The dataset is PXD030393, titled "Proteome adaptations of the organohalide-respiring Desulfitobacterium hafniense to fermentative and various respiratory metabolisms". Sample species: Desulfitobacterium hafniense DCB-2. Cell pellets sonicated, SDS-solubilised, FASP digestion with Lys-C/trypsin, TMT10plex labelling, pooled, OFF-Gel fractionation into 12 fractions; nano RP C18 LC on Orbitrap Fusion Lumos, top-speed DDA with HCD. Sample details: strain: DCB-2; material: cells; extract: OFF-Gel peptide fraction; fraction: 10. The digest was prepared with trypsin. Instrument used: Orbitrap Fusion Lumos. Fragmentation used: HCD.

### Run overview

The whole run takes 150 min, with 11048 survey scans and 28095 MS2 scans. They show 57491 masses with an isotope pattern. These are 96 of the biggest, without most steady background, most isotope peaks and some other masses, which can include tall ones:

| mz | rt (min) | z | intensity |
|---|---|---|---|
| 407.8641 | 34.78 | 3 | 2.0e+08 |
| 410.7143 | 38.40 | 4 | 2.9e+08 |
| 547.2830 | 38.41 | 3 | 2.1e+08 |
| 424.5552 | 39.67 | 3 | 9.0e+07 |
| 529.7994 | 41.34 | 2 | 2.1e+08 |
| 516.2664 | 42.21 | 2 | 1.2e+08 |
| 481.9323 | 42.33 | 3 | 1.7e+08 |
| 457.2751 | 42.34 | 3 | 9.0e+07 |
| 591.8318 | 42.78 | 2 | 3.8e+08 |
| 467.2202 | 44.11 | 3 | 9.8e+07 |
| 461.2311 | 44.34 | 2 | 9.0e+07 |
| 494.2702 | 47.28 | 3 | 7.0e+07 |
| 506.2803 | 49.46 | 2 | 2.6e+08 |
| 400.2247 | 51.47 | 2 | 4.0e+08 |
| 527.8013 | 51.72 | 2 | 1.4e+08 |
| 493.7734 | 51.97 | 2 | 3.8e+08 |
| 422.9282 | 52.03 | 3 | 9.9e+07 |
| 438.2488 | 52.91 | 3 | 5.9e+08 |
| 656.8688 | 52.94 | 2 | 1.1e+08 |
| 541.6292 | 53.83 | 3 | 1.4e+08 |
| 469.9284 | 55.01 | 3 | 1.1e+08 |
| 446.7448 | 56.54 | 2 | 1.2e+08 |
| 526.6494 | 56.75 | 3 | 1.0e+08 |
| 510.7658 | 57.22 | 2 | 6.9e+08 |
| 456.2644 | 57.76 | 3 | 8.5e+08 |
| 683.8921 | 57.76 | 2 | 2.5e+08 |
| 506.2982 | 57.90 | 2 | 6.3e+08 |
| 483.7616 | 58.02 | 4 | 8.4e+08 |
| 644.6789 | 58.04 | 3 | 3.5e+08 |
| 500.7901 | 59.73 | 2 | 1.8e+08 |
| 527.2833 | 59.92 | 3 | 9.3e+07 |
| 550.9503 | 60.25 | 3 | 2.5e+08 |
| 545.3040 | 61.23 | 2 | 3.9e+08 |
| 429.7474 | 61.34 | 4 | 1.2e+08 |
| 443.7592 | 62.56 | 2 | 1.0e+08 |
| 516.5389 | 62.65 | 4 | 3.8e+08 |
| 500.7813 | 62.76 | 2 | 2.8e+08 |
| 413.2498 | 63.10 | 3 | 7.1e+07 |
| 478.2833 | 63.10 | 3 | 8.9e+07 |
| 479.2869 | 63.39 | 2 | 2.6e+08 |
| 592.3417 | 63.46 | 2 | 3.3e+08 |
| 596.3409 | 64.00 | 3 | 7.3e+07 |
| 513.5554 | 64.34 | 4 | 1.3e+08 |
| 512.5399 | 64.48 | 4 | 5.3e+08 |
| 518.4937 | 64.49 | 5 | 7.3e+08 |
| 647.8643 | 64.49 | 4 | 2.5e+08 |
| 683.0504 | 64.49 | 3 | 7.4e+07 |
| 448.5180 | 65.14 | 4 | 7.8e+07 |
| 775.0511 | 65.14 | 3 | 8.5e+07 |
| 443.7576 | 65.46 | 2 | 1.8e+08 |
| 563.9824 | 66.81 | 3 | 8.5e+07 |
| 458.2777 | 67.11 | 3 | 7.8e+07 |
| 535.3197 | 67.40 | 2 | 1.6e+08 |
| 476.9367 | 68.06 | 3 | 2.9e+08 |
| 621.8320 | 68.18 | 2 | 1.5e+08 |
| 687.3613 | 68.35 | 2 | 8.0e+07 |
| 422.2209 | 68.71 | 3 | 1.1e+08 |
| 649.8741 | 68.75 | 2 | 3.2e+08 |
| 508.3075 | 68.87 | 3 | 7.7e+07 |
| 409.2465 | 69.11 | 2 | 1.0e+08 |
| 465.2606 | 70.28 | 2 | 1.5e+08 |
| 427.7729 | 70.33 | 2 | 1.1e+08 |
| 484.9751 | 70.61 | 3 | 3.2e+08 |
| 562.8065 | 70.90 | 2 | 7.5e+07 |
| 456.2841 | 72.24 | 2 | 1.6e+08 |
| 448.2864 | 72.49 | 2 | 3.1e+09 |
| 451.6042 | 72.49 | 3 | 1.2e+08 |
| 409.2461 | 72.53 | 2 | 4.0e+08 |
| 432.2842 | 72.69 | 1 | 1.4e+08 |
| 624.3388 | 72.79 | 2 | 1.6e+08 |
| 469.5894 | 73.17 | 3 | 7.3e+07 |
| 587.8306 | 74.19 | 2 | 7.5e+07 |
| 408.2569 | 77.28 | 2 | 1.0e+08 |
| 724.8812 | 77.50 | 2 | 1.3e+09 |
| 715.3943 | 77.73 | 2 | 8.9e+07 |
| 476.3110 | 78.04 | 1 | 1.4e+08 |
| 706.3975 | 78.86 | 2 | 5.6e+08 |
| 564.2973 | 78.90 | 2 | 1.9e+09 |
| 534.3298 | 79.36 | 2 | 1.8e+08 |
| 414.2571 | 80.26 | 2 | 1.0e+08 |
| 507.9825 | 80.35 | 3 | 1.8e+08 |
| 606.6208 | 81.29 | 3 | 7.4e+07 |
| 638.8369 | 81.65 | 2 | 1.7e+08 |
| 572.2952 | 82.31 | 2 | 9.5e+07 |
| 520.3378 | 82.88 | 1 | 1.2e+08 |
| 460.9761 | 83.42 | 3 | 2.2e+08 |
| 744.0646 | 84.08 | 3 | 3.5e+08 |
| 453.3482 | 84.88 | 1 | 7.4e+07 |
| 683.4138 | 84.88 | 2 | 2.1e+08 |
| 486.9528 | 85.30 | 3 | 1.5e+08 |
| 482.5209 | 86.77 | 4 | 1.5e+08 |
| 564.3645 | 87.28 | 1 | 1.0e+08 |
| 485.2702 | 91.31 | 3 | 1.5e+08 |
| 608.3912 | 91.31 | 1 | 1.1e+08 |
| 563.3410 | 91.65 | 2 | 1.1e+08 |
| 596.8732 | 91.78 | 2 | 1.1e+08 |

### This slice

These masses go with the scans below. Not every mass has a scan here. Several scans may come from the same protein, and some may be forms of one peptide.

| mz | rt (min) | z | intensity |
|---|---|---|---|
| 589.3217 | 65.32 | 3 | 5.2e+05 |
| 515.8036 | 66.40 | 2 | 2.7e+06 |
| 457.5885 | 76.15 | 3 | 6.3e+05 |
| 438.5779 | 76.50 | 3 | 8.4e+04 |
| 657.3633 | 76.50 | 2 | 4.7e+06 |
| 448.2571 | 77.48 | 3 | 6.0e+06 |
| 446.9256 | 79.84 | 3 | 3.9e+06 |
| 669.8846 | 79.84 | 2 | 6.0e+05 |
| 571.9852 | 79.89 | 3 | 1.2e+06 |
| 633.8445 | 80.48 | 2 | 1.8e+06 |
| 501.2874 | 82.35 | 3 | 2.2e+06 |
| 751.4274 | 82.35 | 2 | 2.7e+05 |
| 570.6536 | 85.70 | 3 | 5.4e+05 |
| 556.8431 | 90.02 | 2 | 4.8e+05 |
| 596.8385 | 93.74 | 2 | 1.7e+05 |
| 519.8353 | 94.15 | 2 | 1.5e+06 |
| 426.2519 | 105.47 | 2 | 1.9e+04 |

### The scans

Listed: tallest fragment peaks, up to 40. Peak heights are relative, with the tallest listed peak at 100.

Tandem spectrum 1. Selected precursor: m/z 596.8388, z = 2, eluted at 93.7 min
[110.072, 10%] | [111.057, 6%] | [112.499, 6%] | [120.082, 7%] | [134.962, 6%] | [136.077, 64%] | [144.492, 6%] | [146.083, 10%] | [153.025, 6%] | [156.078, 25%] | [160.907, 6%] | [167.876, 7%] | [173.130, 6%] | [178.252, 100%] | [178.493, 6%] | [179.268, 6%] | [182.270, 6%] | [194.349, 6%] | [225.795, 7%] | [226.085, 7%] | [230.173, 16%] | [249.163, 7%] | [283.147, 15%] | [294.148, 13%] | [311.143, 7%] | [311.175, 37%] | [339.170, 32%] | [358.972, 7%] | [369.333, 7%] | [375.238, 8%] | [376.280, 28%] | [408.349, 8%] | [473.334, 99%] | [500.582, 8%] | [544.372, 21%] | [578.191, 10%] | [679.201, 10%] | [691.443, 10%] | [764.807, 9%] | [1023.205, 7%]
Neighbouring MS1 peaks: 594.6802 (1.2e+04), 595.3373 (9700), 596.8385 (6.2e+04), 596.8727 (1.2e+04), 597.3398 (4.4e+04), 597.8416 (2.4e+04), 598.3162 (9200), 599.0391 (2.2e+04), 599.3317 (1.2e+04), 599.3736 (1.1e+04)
Sequence: unknown

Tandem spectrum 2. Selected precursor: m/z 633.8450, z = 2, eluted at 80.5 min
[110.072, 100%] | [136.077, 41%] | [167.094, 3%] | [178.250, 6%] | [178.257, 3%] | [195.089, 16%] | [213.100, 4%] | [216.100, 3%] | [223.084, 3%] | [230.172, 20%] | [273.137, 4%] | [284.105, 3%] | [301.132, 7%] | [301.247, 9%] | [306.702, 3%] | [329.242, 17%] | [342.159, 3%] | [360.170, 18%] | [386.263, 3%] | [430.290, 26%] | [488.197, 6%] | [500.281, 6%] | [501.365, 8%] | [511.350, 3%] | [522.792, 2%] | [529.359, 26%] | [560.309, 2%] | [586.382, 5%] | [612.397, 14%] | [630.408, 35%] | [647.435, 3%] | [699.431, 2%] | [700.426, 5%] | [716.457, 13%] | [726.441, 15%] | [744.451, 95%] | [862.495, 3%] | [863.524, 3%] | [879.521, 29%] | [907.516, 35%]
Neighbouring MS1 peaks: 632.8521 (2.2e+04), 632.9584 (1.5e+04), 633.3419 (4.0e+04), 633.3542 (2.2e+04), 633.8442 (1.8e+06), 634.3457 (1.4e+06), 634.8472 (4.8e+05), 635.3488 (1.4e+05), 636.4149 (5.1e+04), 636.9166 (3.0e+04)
Sequence: [TMT6plex]-VTVTNYHGF (confidence 99%)
Source protein: DNA 3'-5' helicase (Dhaf_0641, B8FV60)
Assignments:
m/z 360.17: y3+
m/z 329.24: b1+
m/z 430.29: b2+
m/z 529.36: b3+
m/z 630.41: b4+
m/z 744.45: b5+
m/z 907.52: b6+
m/z 522.79: b7++
m/z 342.16: y3-H2O+
m/z 511.35: b3-H2O+
m/z 612.40: b4-H2O+
m/z 726.44: b5-H2O+
m/z 301.25: a1+
m/z 501.37: a3+
m/z 716.46: a5+
m/z 879.52: a6+
m/z 167.09: internal-HG-CO
m/z 195.09: internal-HG
m/z 216.10: internal-TN
m/z 273.14: internal-YH-CO
m/z 301.13: internal-YH
m/z 110.07: Imm-H
m/z 136.08: Imm-Y
m/z 230.17: tag ion

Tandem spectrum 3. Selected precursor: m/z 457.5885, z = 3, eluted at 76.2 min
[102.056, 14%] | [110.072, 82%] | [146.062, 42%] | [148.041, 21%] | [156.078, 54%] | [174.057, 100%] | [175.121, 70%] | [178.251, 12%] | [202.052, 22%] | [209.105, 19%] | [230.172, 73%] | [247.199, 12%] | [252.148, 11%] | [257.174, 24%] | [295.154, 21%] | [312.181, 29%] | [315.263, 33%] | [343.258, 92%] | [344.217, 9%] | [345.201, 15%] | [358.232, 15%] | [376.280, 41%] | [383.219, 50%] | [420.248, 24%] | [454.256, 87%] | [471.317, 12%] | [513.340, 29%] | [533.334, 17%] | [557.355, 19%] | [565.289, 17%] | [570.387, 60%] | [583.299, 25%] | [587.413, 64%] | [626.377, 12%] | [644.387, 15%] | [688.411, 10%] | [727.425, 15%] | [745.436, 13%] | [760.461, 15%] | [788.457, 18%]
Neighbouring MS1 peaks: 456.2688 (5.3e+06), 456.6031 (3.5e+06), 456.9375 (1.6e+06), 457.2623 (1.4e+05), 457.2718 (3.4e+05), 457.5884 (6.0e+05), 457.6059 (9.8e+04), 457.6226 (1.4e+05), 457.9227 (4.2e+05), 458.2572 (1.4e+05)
Sequence: [TMT6plex]-LLNW[Dioxidation]EAAHR (confidence 90%)
Source protein: Methylated-DNA--protein-cysteine methyltransferase (Dhaf_1333, B8G271)
Assignments:
m/z 175.12: y1+
m/z 312.18: y2+
m/z 383.22: y3+
m/z 454.26: y4+
m/z 583.30: y5+
m/z 343.26: b1+
m/z 570.39: b3+
m/z 788.46: b4+
m/z 295.15: y2-NH3+
m/z 565.29: y5-H2O+
m/z 315.26: a1+
m/z 760.46: a4+
m/z 209.11: internal-AH
m/z 102.06: Imm-E
m/z 110.07: Imm-H
m/z 230.17: tag ion

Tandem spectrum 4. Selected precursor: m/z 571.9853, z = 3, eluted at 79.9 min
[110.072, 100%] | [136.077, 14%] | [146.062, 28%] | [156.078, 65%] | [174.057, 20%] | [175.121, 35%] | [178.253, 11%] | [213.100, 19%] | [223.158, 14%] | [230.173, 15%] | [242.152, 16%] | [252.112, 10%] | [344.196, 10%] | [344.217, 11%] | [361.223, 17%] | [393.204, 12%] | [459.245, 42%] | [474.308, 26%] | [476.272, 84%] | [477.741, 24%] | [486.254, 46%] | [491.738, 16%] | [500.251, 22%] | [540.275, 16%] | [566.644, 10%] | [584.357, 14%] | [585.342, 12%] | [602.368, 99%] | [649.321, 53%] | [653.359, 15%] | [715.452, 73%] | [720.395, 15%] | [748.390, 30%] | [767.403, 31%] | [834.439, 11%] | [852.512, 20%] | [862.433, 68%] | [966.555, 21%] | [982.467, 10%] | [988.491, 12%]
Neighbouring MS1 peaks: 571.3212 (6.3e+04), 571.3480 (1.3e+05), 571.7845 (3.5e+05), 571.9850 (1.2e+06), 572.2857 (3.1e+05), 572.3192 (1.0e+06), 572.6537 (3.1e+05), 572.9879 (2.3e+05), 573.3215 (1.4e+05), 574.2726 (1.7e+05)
Sequence: [TMT6plex]-NDW[Trp->Kynurenin]VNHIQISVR (confidence 90%)
Source protein: GCN5-related N-acetyltransferase (Dhaf_3210, B8G1H7)
Assignments:
m/z 175.12: y1+
m/z 361.22: y3+
m/z 474.31: y4+
m/z 602.37: y5+
m/z 715.45: y6+
m/z 852.51: y7+
m/z 966.56: y8+
m/z 344.22: b1+
m/z 459.25: b2+
m/z 649.32: b3+
m/z 748.39: b4+
m/z 862.43: b5+
m/z 500.25: b6++
m/z 344.20: y3-NH3+
m/z 584.36: y5-H2O+
m/z 585.34: y5-NH3+
m/z 982.47: b6-NH3+
m/z 491.74: b6-NH3++
m/z 720.40: a4+
m/z 834.44: a5+
m/z 242.15: internal-IQ
m/z 252.11: internal-NH
m/z 110.07: Imm-H
m/z 230.17: tag ion

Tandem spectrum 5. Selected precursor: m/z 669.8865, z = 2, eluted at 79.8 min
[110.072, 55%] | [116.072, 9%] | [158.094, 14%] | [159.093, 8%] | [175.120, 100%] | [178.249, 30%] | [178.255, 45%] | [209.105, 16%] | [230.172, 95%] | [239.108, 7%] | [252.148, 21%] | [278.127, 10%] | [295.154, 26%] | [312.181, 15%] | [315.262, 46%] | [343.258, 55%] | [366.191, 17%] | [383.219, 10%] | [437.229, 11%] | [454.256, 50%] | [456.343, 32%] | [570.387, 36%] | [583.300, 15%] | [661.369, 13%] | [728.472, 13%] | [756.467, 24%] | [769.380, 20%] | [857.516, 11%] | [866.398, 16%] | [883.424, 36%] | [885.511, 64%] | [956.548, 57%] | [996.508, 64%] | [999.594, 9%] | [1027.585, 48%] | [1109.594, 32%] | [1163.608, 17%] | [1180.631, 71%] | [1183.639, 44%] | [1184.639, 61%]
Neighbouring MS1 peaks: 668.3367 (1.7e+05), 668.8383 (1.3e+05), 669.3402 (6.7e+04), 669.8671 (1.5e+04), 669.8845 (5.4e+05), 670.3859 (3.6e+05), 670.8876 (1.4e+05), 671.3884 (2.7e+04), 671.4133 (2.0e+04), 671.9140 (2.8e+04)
Relative to scan 3, this peptide measures about 31.99 Da lighter. The peaks in common include scan 3's b1+, b3+, y1+, y2+, y3+, y4+ and y5+. Shifted by that mass: scan 3's b4+ to 756.47.
Sequence: [TMT6plex]-LLNWEAAHR (confidence 99%)
Source protein: Methylated-DNA--protein-cysteine methyltransferase (Dhaf_1333, B8G271)
Assignments:
m/z 175.12: y1+
m/z 312.18: y2+
m/z 383.22: y3+
m/z 454.26: y4+
m/z 583.30: y5+
m/z 769.38: y6+
m/z 883.42: y7+
m/z 996.51: y8+
m/z 343.26: b1+
m/z 456.34: b2+
m/z 570.39: b3+
m/z 756.47: b4+
m/z 885.51: b5+
m/z 956.55: b6+
m/z 1027.59: b7+
m/z 158.09: y1-NH3+
m/z 295.15: y2-NH3+
m/z 366.19: y3-NH3+
m/z 437.23: y4-NH3+
m/z 866.40: y7-NH3+
m/z 315.26: a1+
m/z 728.47: a4+
m/z 857.52: a5+
m/z 999.59: a7+
m/z 661.37: p-NH3++
m/z 209.11: internal-AH
m/z 110.07: Imm-H
m/z 159.09: Imm-W
m/z 230.17: tag ion

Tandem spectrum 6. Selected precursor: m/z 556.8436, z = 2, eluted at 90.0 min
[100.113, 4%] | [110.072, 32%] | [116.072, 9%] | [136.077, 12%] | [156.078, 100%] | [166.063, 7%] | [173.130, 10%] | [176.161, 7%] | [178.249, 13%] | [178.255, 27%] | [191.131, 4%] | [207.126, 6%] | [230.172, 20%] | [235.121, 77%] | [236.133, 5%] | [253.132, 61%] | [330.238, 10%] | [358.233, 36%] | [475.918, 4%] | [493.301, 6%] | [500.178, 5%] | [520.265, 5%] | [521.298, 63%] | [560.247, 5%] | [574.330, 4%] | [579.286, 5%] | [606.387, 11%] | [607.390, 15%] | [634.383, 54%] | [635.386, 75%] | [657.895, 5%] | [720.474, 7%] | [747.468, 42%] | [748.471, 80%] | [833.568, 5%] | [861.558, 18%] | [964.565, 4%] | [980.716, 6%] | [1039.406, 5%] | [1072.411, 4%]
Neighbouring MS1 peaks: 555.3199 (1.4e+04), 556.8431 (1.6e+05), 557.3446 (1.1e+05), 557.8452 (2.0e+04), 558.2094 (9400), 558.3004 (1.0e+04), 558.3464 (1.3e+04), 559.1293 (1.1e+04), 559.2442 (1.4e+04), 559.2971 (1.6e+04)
Sequence: [TMT6plex]-QYILLPH (confidence 99%)
Source protein: Uncharacterized protein (Dhaf_0668, B8FVU7)
Assignments:
m/z 156.08: y1+
m/z 253.13: y2+
m/z 358.23: b1+
m/z 521.30: b2+
m/z 634.38: b3+
m/z 747.47: b4+
m/z 235.12: y2-H2O+
m/z 330.24: a1+
m/z 493.30: a2+
m/z 606.39: a3+
m/z 110.07: Imm-H
m/z 136.08: Imm-Y
m/z 230.17: tag ion

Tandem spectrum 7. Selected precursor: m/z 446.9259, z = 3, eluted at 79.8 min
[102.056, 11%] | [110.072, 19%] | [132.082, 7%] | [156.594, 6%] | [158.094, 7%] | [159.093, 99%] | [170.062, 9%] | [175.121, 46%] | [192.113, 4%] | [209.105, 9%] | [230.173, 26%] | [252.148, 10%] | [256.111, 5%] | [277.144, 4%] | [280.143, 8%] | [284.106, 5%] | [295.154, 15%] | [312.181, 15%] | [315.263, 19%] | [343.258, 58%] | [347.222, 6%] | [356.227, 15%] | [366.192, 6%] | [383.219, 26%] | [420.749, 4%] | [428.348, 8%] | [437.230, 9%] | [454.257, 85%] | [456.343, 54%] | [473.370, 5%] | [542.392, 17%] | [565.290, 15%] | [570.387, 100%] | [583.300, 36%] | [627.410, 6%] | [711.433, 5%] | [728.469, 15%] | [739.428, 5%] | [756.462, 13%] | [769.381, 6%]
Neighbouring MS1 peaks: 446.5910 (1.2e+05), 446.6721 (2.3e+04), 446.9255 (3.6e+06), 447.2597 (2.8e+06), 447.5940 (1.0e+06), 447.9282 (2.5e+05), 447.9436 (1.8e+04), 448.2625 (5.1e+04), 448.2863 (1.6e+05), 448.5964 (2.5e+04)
The same neutral mass as scan 5, at another charge and at about the same time. Recurring here: scan 5's b3+, b4+, y1+, y2+, y3+, y4+, y5+ and y6+.
Sequence: [TMT6plex]-LLNWEAAHR (confidence 99%)
Source protein: Methylated-DNA--protein-cysteine methyltransferase (Dhaf_1333, B8G271)
Assignments:
m/z 175.12: y1+
m/z 312.18: y2+
m/z 156.59: y2++
m/z 383.22: y3+
m/z 192.11: y3++
m/z 454.26: y4+
m/z 583.30: y5+
m/z 769.38: y6+
m/z 343.26: b1+
m/z 456.34: b2+
m/z 570.39: b3+
m/z 756.46: b4+
m/z 158.09: y1-NH3+
m/z 295.15: y2-NH3+
m/z 366.19: y3-NH3+
m/z 437.23: y4-NH3+
m/z 565.29: y5-H2O+
m/z 315.26: a1+
m/z 428.35: a2+
m/z 542.39: a3+
m/z 728.47: a4+
m/z 209.11: internal-AH
m/z 280.14: internal-AAH
m/z 102.06: Imm-E
m/z 110.07: Imm-H
m/z 159.09: Imm-W
m/z 230.17: tag ion

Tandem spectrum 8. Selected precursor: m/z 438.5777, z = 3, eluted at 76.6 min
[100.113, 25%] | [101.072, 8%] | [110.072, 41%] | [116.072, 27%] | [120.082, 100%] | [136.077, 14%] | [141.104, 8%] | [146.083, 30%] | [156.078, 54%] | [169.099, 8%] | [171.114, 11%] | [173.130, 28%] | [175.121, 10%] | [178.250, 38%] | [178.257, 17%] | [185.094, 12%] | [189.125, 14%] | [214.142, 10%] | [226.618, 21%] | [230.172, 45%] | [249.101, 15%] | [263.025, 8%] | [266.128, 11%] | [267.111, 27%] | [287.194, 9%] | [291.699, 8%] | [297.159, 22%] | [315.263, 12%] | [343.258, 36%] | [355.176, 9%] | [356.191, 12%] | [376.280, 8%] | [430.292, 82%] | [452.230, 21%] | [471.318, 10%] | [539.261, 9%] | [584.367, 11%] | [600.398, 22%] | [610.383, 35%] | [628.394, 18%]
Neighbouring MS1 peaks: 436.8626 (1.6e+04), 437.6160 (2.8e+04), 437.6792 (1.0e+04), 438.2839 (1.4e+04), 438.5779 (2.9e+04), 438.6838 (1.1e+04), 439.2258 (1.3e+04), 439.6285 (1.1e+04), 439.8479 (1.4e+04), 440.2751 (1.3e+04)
Sequence: [TMT6plex]-ISPTFSPAQH (confidence 99%)
Source protein: Tryptophan synthase beta chain (trpB, B8FVH6)
Assignments:
m/z 156.08: y1+
m/z 355.18: y3+
m/z 452.23: y4+
m/z 226.62: y4++
m/z 539.26: y5+
m/z 343.26: b1+
m/z 430.29: b2+
m/z 628.39: b4+
m/z 266.13: y2-H2O+
m/z 267.11: y2-NH3+
m/z 610.38: b4-H2O+
m/z 315.26: a1+
m/z 600.40: a4+
m/z 141.10: internal-PA-CO
m/z 169.10: internal-PA
m/z 185.09: internal-SP
m/z 297.16: internal-PAQ
m/z 101.07: Imm-Q
m/z 110.07: Imm-H
m/z 120.08: Imm-F
m/z 230.17: tag ion

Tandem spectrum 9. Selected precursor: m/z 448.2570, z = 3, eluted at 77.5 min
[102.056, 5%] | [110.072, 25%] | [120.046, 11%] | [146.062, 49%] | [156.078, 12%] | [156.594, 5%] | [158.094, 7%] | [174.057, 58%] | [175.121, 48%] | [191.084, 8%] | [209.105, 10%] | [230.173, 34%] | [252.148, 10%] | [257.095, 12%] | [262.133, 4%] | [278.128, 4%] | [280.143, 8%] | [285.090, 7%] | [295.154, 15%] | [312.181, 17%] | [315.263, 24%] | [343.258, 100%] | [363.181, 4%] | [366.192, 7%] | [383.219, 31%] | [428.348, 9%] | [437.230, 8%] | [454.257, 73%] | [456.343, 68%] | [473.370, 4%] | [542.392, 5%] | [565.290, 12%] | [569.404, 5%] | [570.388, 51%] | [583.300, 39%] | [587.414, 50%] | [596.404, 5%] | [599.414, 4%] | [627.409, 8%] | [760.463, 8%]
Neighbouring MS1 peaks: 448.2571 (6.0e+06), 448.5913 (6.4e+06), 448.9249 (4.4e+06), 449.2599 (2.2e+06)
Against scan 5, the neutral mass is about 3.99 Da heavier. Shared peaks include scan 5's b1+, b2+, b3+, y1+, y2+, y3+, y4+ and y5+. Shifted by that mass: scan 5's b4+ to 760.46.
Sequence: [TMT6plex]-LLNW[Trp->Kynurenin]EAAHR (confidence 90%)
Source protein: Methylated-DNA--protein-cysteine methyltransferase (Dhaf_1333, B8G271)
Assignments:
m/z 175.12: y1+
m/z 312.18: y2+
m/z 156.59: y2++
m/z 383.22: y3+
m/z 454.26: y4+
m/z 583.30: y5+
m/z 343.26: b1+
m/z 456.34: b2+
m/z 570.39: b3+
m/z 760.46: b4+
m/z 158.09: y1-NH3+
m/z 295.15: y2-NH3+
m/z 366.19: y3-NH3+
m/z 437.23: y4-NH3+
m/z 565.29: y5-H2O+
m/z 315.26: a1+
m/z 428.35: a2+
m/z 542.39: a3+
m/z 209.11: internal-AH
m/z 280.14: internal-AAH
m/z 102.06: Imm-E
m/z 110.07: Imm-H
m/z 230.17: tag ion

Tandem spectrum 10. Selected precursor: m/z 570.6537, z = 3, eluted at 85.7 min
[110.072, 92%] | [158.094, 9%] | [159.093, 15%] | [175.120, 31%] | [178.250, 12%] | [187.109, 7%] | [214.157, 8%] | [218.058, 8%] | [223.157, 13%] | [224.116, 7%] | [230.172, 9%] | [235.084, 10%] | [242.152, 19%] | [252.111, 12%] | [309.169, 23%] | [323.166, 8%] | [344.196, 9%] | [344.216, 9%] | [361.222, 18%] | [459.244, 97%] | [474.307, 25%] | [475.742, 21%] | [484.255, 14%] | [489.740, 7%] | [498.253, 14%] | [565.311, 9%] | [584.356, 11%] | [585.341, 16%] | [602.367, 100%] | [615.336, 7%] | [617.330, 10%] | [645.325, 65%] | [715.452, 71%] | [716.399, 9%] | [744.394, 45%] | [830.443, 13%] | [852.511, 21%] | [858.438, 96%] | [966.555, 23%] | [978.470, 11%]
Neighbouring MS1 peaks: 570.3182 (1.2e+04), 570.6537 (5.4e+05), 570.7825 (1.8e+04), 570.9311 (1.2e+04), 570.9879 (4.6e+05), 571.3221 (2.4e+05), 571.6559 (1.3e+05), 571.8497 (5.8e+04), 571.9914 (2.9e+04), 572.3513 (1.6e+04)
Relative to scan 4, the neutral mass is about 3.99 Da lighter. Recurring here: that scan's b2+, y1+, y3+, y4+, y5+, y6+, y7+ and y8+. Moved by the same mass, divided by the ion's charge: that scan's b3+ to 645.33, b4+ to 744.39, b5+ to 858.44, b6++ to 498.25.
Sequence: [TMT6plex]-NDWVNHIQISVR (confidence 99%)
Source protein: GCN5-related N-acetyltransferase (Dhaf_3210, B8G1H7)
Assignments:
m/z 175.12: y1+
m/z 361.22: y3+
m/z 474.31: y4+
m/z 602.37: y5+
m/z 715.45: y6+
m/z 852.51: y7+
m/z 966.56: y8+
m/z 344.22: b1+
m/z 459.24: b2+
m/z 645.33: b3+
m/z 744.39: b4+
m/z 858.44: b5+
m/z 498.25: b6++
m/z 158.09: y1-NH3+
m/z 344.20: y3-NH3+
m/z 584.36: y5-H2O+
m/z 585.34: y5-NH3+
m/z 978.47: b6-NH3+
m/z 489.74: b6-NH3++
m/z 617.33: a3+
m/z 716.40: a4+
m/z 830.44: a5+
m/z 187.11: internal-SV
m/z 214.16: internal-IQ-CO
m/z 224.12: internal-NH-CO
m/z 242.15: internal-IQ
m/z 252.11: internal-NH
m/z 110.07: Imm-H
m/z 159.09: Imm-W
m/z 230.17: tag ion

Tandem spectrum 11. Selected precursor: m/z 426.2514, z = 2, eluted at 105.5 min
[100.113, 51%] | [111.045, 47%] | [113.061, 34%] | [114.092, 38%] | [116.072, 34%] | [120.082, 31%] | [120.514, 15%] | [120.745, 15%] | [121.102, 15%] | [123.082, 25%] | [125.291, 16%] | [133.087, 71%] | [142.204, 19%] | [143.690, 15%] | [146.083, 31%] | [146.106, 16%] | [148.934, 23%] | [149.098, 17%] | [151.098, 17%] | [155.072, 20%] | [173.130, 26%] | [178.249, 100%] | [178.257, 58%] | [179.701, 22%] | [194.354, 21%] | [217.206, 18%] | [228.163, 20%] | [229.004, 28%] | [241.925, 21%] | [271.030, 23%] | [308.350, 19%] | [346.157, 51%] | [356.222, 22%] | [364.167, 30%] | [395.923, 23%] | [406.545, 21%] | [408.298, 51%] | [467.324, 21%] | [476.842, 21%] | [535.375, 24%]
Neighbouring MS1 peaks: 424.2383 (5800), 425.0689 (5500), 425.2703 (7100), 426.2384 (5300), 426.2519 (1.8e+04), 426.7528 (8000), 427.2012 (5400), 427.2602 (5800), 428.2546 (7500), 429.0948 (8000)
Sequence: unidentified

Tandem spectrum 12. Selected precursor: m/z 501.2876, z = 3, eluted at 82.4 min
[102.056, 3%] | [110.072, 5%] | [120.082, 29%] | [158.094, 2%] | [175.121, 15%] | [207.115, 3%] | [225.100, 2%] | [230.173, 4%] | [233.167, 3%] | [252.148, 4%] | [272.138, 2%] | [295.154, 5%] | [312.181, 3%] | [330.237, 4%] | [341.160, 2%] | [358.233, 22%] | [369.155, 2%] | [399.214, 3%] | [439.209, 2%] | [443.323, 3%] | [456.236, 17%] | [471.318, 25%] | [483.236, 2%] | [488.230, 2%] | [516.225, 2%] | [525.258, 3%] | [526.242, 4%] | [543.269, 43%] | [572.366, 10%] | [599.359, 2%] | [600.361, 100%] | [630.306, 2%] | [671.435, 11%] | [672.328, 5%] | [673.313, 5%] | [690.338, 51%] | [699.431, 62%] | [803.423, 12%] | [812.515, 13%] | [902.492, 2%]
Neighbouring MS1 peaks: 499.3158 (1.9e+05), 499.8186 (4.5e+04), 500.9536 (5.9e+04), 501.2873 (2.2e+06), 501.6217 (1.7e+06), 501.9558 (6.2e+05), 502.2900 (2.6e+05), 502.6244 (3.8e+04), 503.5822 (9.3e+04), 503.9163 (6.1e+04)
Sequence: [TMT6plex]-QLEVIFSGSHR (confidence 99%)
Source protein: DNA 3'-5' helicase (Dhaf_0641, B8FV60)
Assignments:
m/z 175.12: y1+
m/z 312.18: y2+
m/z 399.21: y3+
m/z 456.24: y4+
m/z 543.27: y5+
m/z 272.14: y5++
m/z 690.34: y6+
m/z 803.42: y7+
m/z 902.49: y8+
m/z 358.23: b1+
m/z 471.32: b2+
m/z 600.36: b3+
m/z 699.43: b4+
m/z 812.52: b5+
m/z 158.09: y1-NH3+
m/z 295.15: y2-NH3+
m/z 439.21: y4-NH3+
m/z 525.26: y5-H2O+
m/z 526.24: y5-NH3+
m/z 672.33: y6-H2O+
m/z 673.31: y6-NH3+
m/z 330.24: a1+
m/z 443.32: a2+
m/z 572.37: a3+
m/z 671.44: a4+
m/z 225.10: internal-SH
m/z 369.16: internal-SGSH
m/z 102.06: Imm-E
m/z 110.07: Imm-H
m/z 120.08: Imm-F
m/z 230.17: tag ion

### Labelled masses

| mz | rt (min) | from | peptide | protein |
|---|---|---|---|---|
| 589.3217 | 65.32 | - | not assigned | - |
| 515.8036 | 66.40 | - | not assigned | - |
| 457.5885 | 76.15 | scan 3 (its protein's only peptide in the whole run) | [TMT6plex]-LLNW[Dioxidation]EAAHR | Methylated-DNA--protein-cysteine methyltransferase (B8G271) (rests on one peptide) |
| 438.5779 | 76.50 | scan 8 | [TMT6plex]-ISPTFSPAQH | trpB |
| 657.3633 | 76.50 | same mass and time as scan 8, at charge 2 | [TMT6plex]-ISPTFSPAQH | trpB |
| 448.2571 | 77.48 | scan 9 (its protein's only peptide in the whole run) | [TMT6plex]-LLNW[Trp->Kynurenin]EAAHR | Methylated-DNA--protein-cysteine methyltransferase (B8G271) (rests on one peptide) |
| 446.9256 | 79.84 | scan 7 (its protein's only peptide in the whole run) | [TMT6plex]-LLNWEAAHR | Methylated-DNA--protein-cysteine methyltransferase (B8G271) (rests on one peptide) |
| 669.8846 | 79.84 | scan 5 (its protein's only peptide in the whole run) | [TMT6plex]-LLNWEAAHR | Methylated-DNA--protein-cysteine methyltransferase (B8G271) (rests on one peptide) |
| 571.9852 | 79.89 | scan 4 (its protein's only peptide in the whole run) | [TMT6plex]-NDW[Trp->Kynurenin]VNHIQISVR | GCN5-related N-acetyltransferase (B8G1H7) (rests on one peptide) |
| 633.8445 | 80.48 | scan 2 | [TMT6plex]-VTVTNYHGF | DNA 3'-5' helicase (B8FV60) |
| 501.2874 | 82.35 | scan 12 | [TMT6plex]-QLEVIFSGSHR | DNA 3'-5' helicase (B8FV60) |
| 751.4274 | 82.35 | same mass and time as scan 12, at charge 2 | [TMT6plex]-QLEVIFSGSHR | DNA 3'-5' helicase (B8FV60) |
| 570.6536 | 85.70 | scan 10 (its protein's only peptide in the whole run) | [TMT6plex]-NDWVNHIQISVR | GCN5-related N-acetyltransferase (B8G1H7) (rests on one peptide) |
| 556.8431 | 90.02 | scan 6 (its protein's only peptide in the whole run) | [TMT6plex]-QYILLPH | Uncharacterized protein (B8FVU7) (rests on one peptide) |
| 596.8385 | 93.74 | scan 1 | not assigned | - |
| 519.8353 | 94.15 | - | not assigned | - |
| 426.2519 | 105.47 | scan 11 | not assigned | - |

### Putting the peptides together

- Scans 2 and 12: 2 peptides of DNA 3'-5' helicase (Dhaf_0641, B8FV60). These scans cover residues 23-33 and 105-113 of its 602 residues.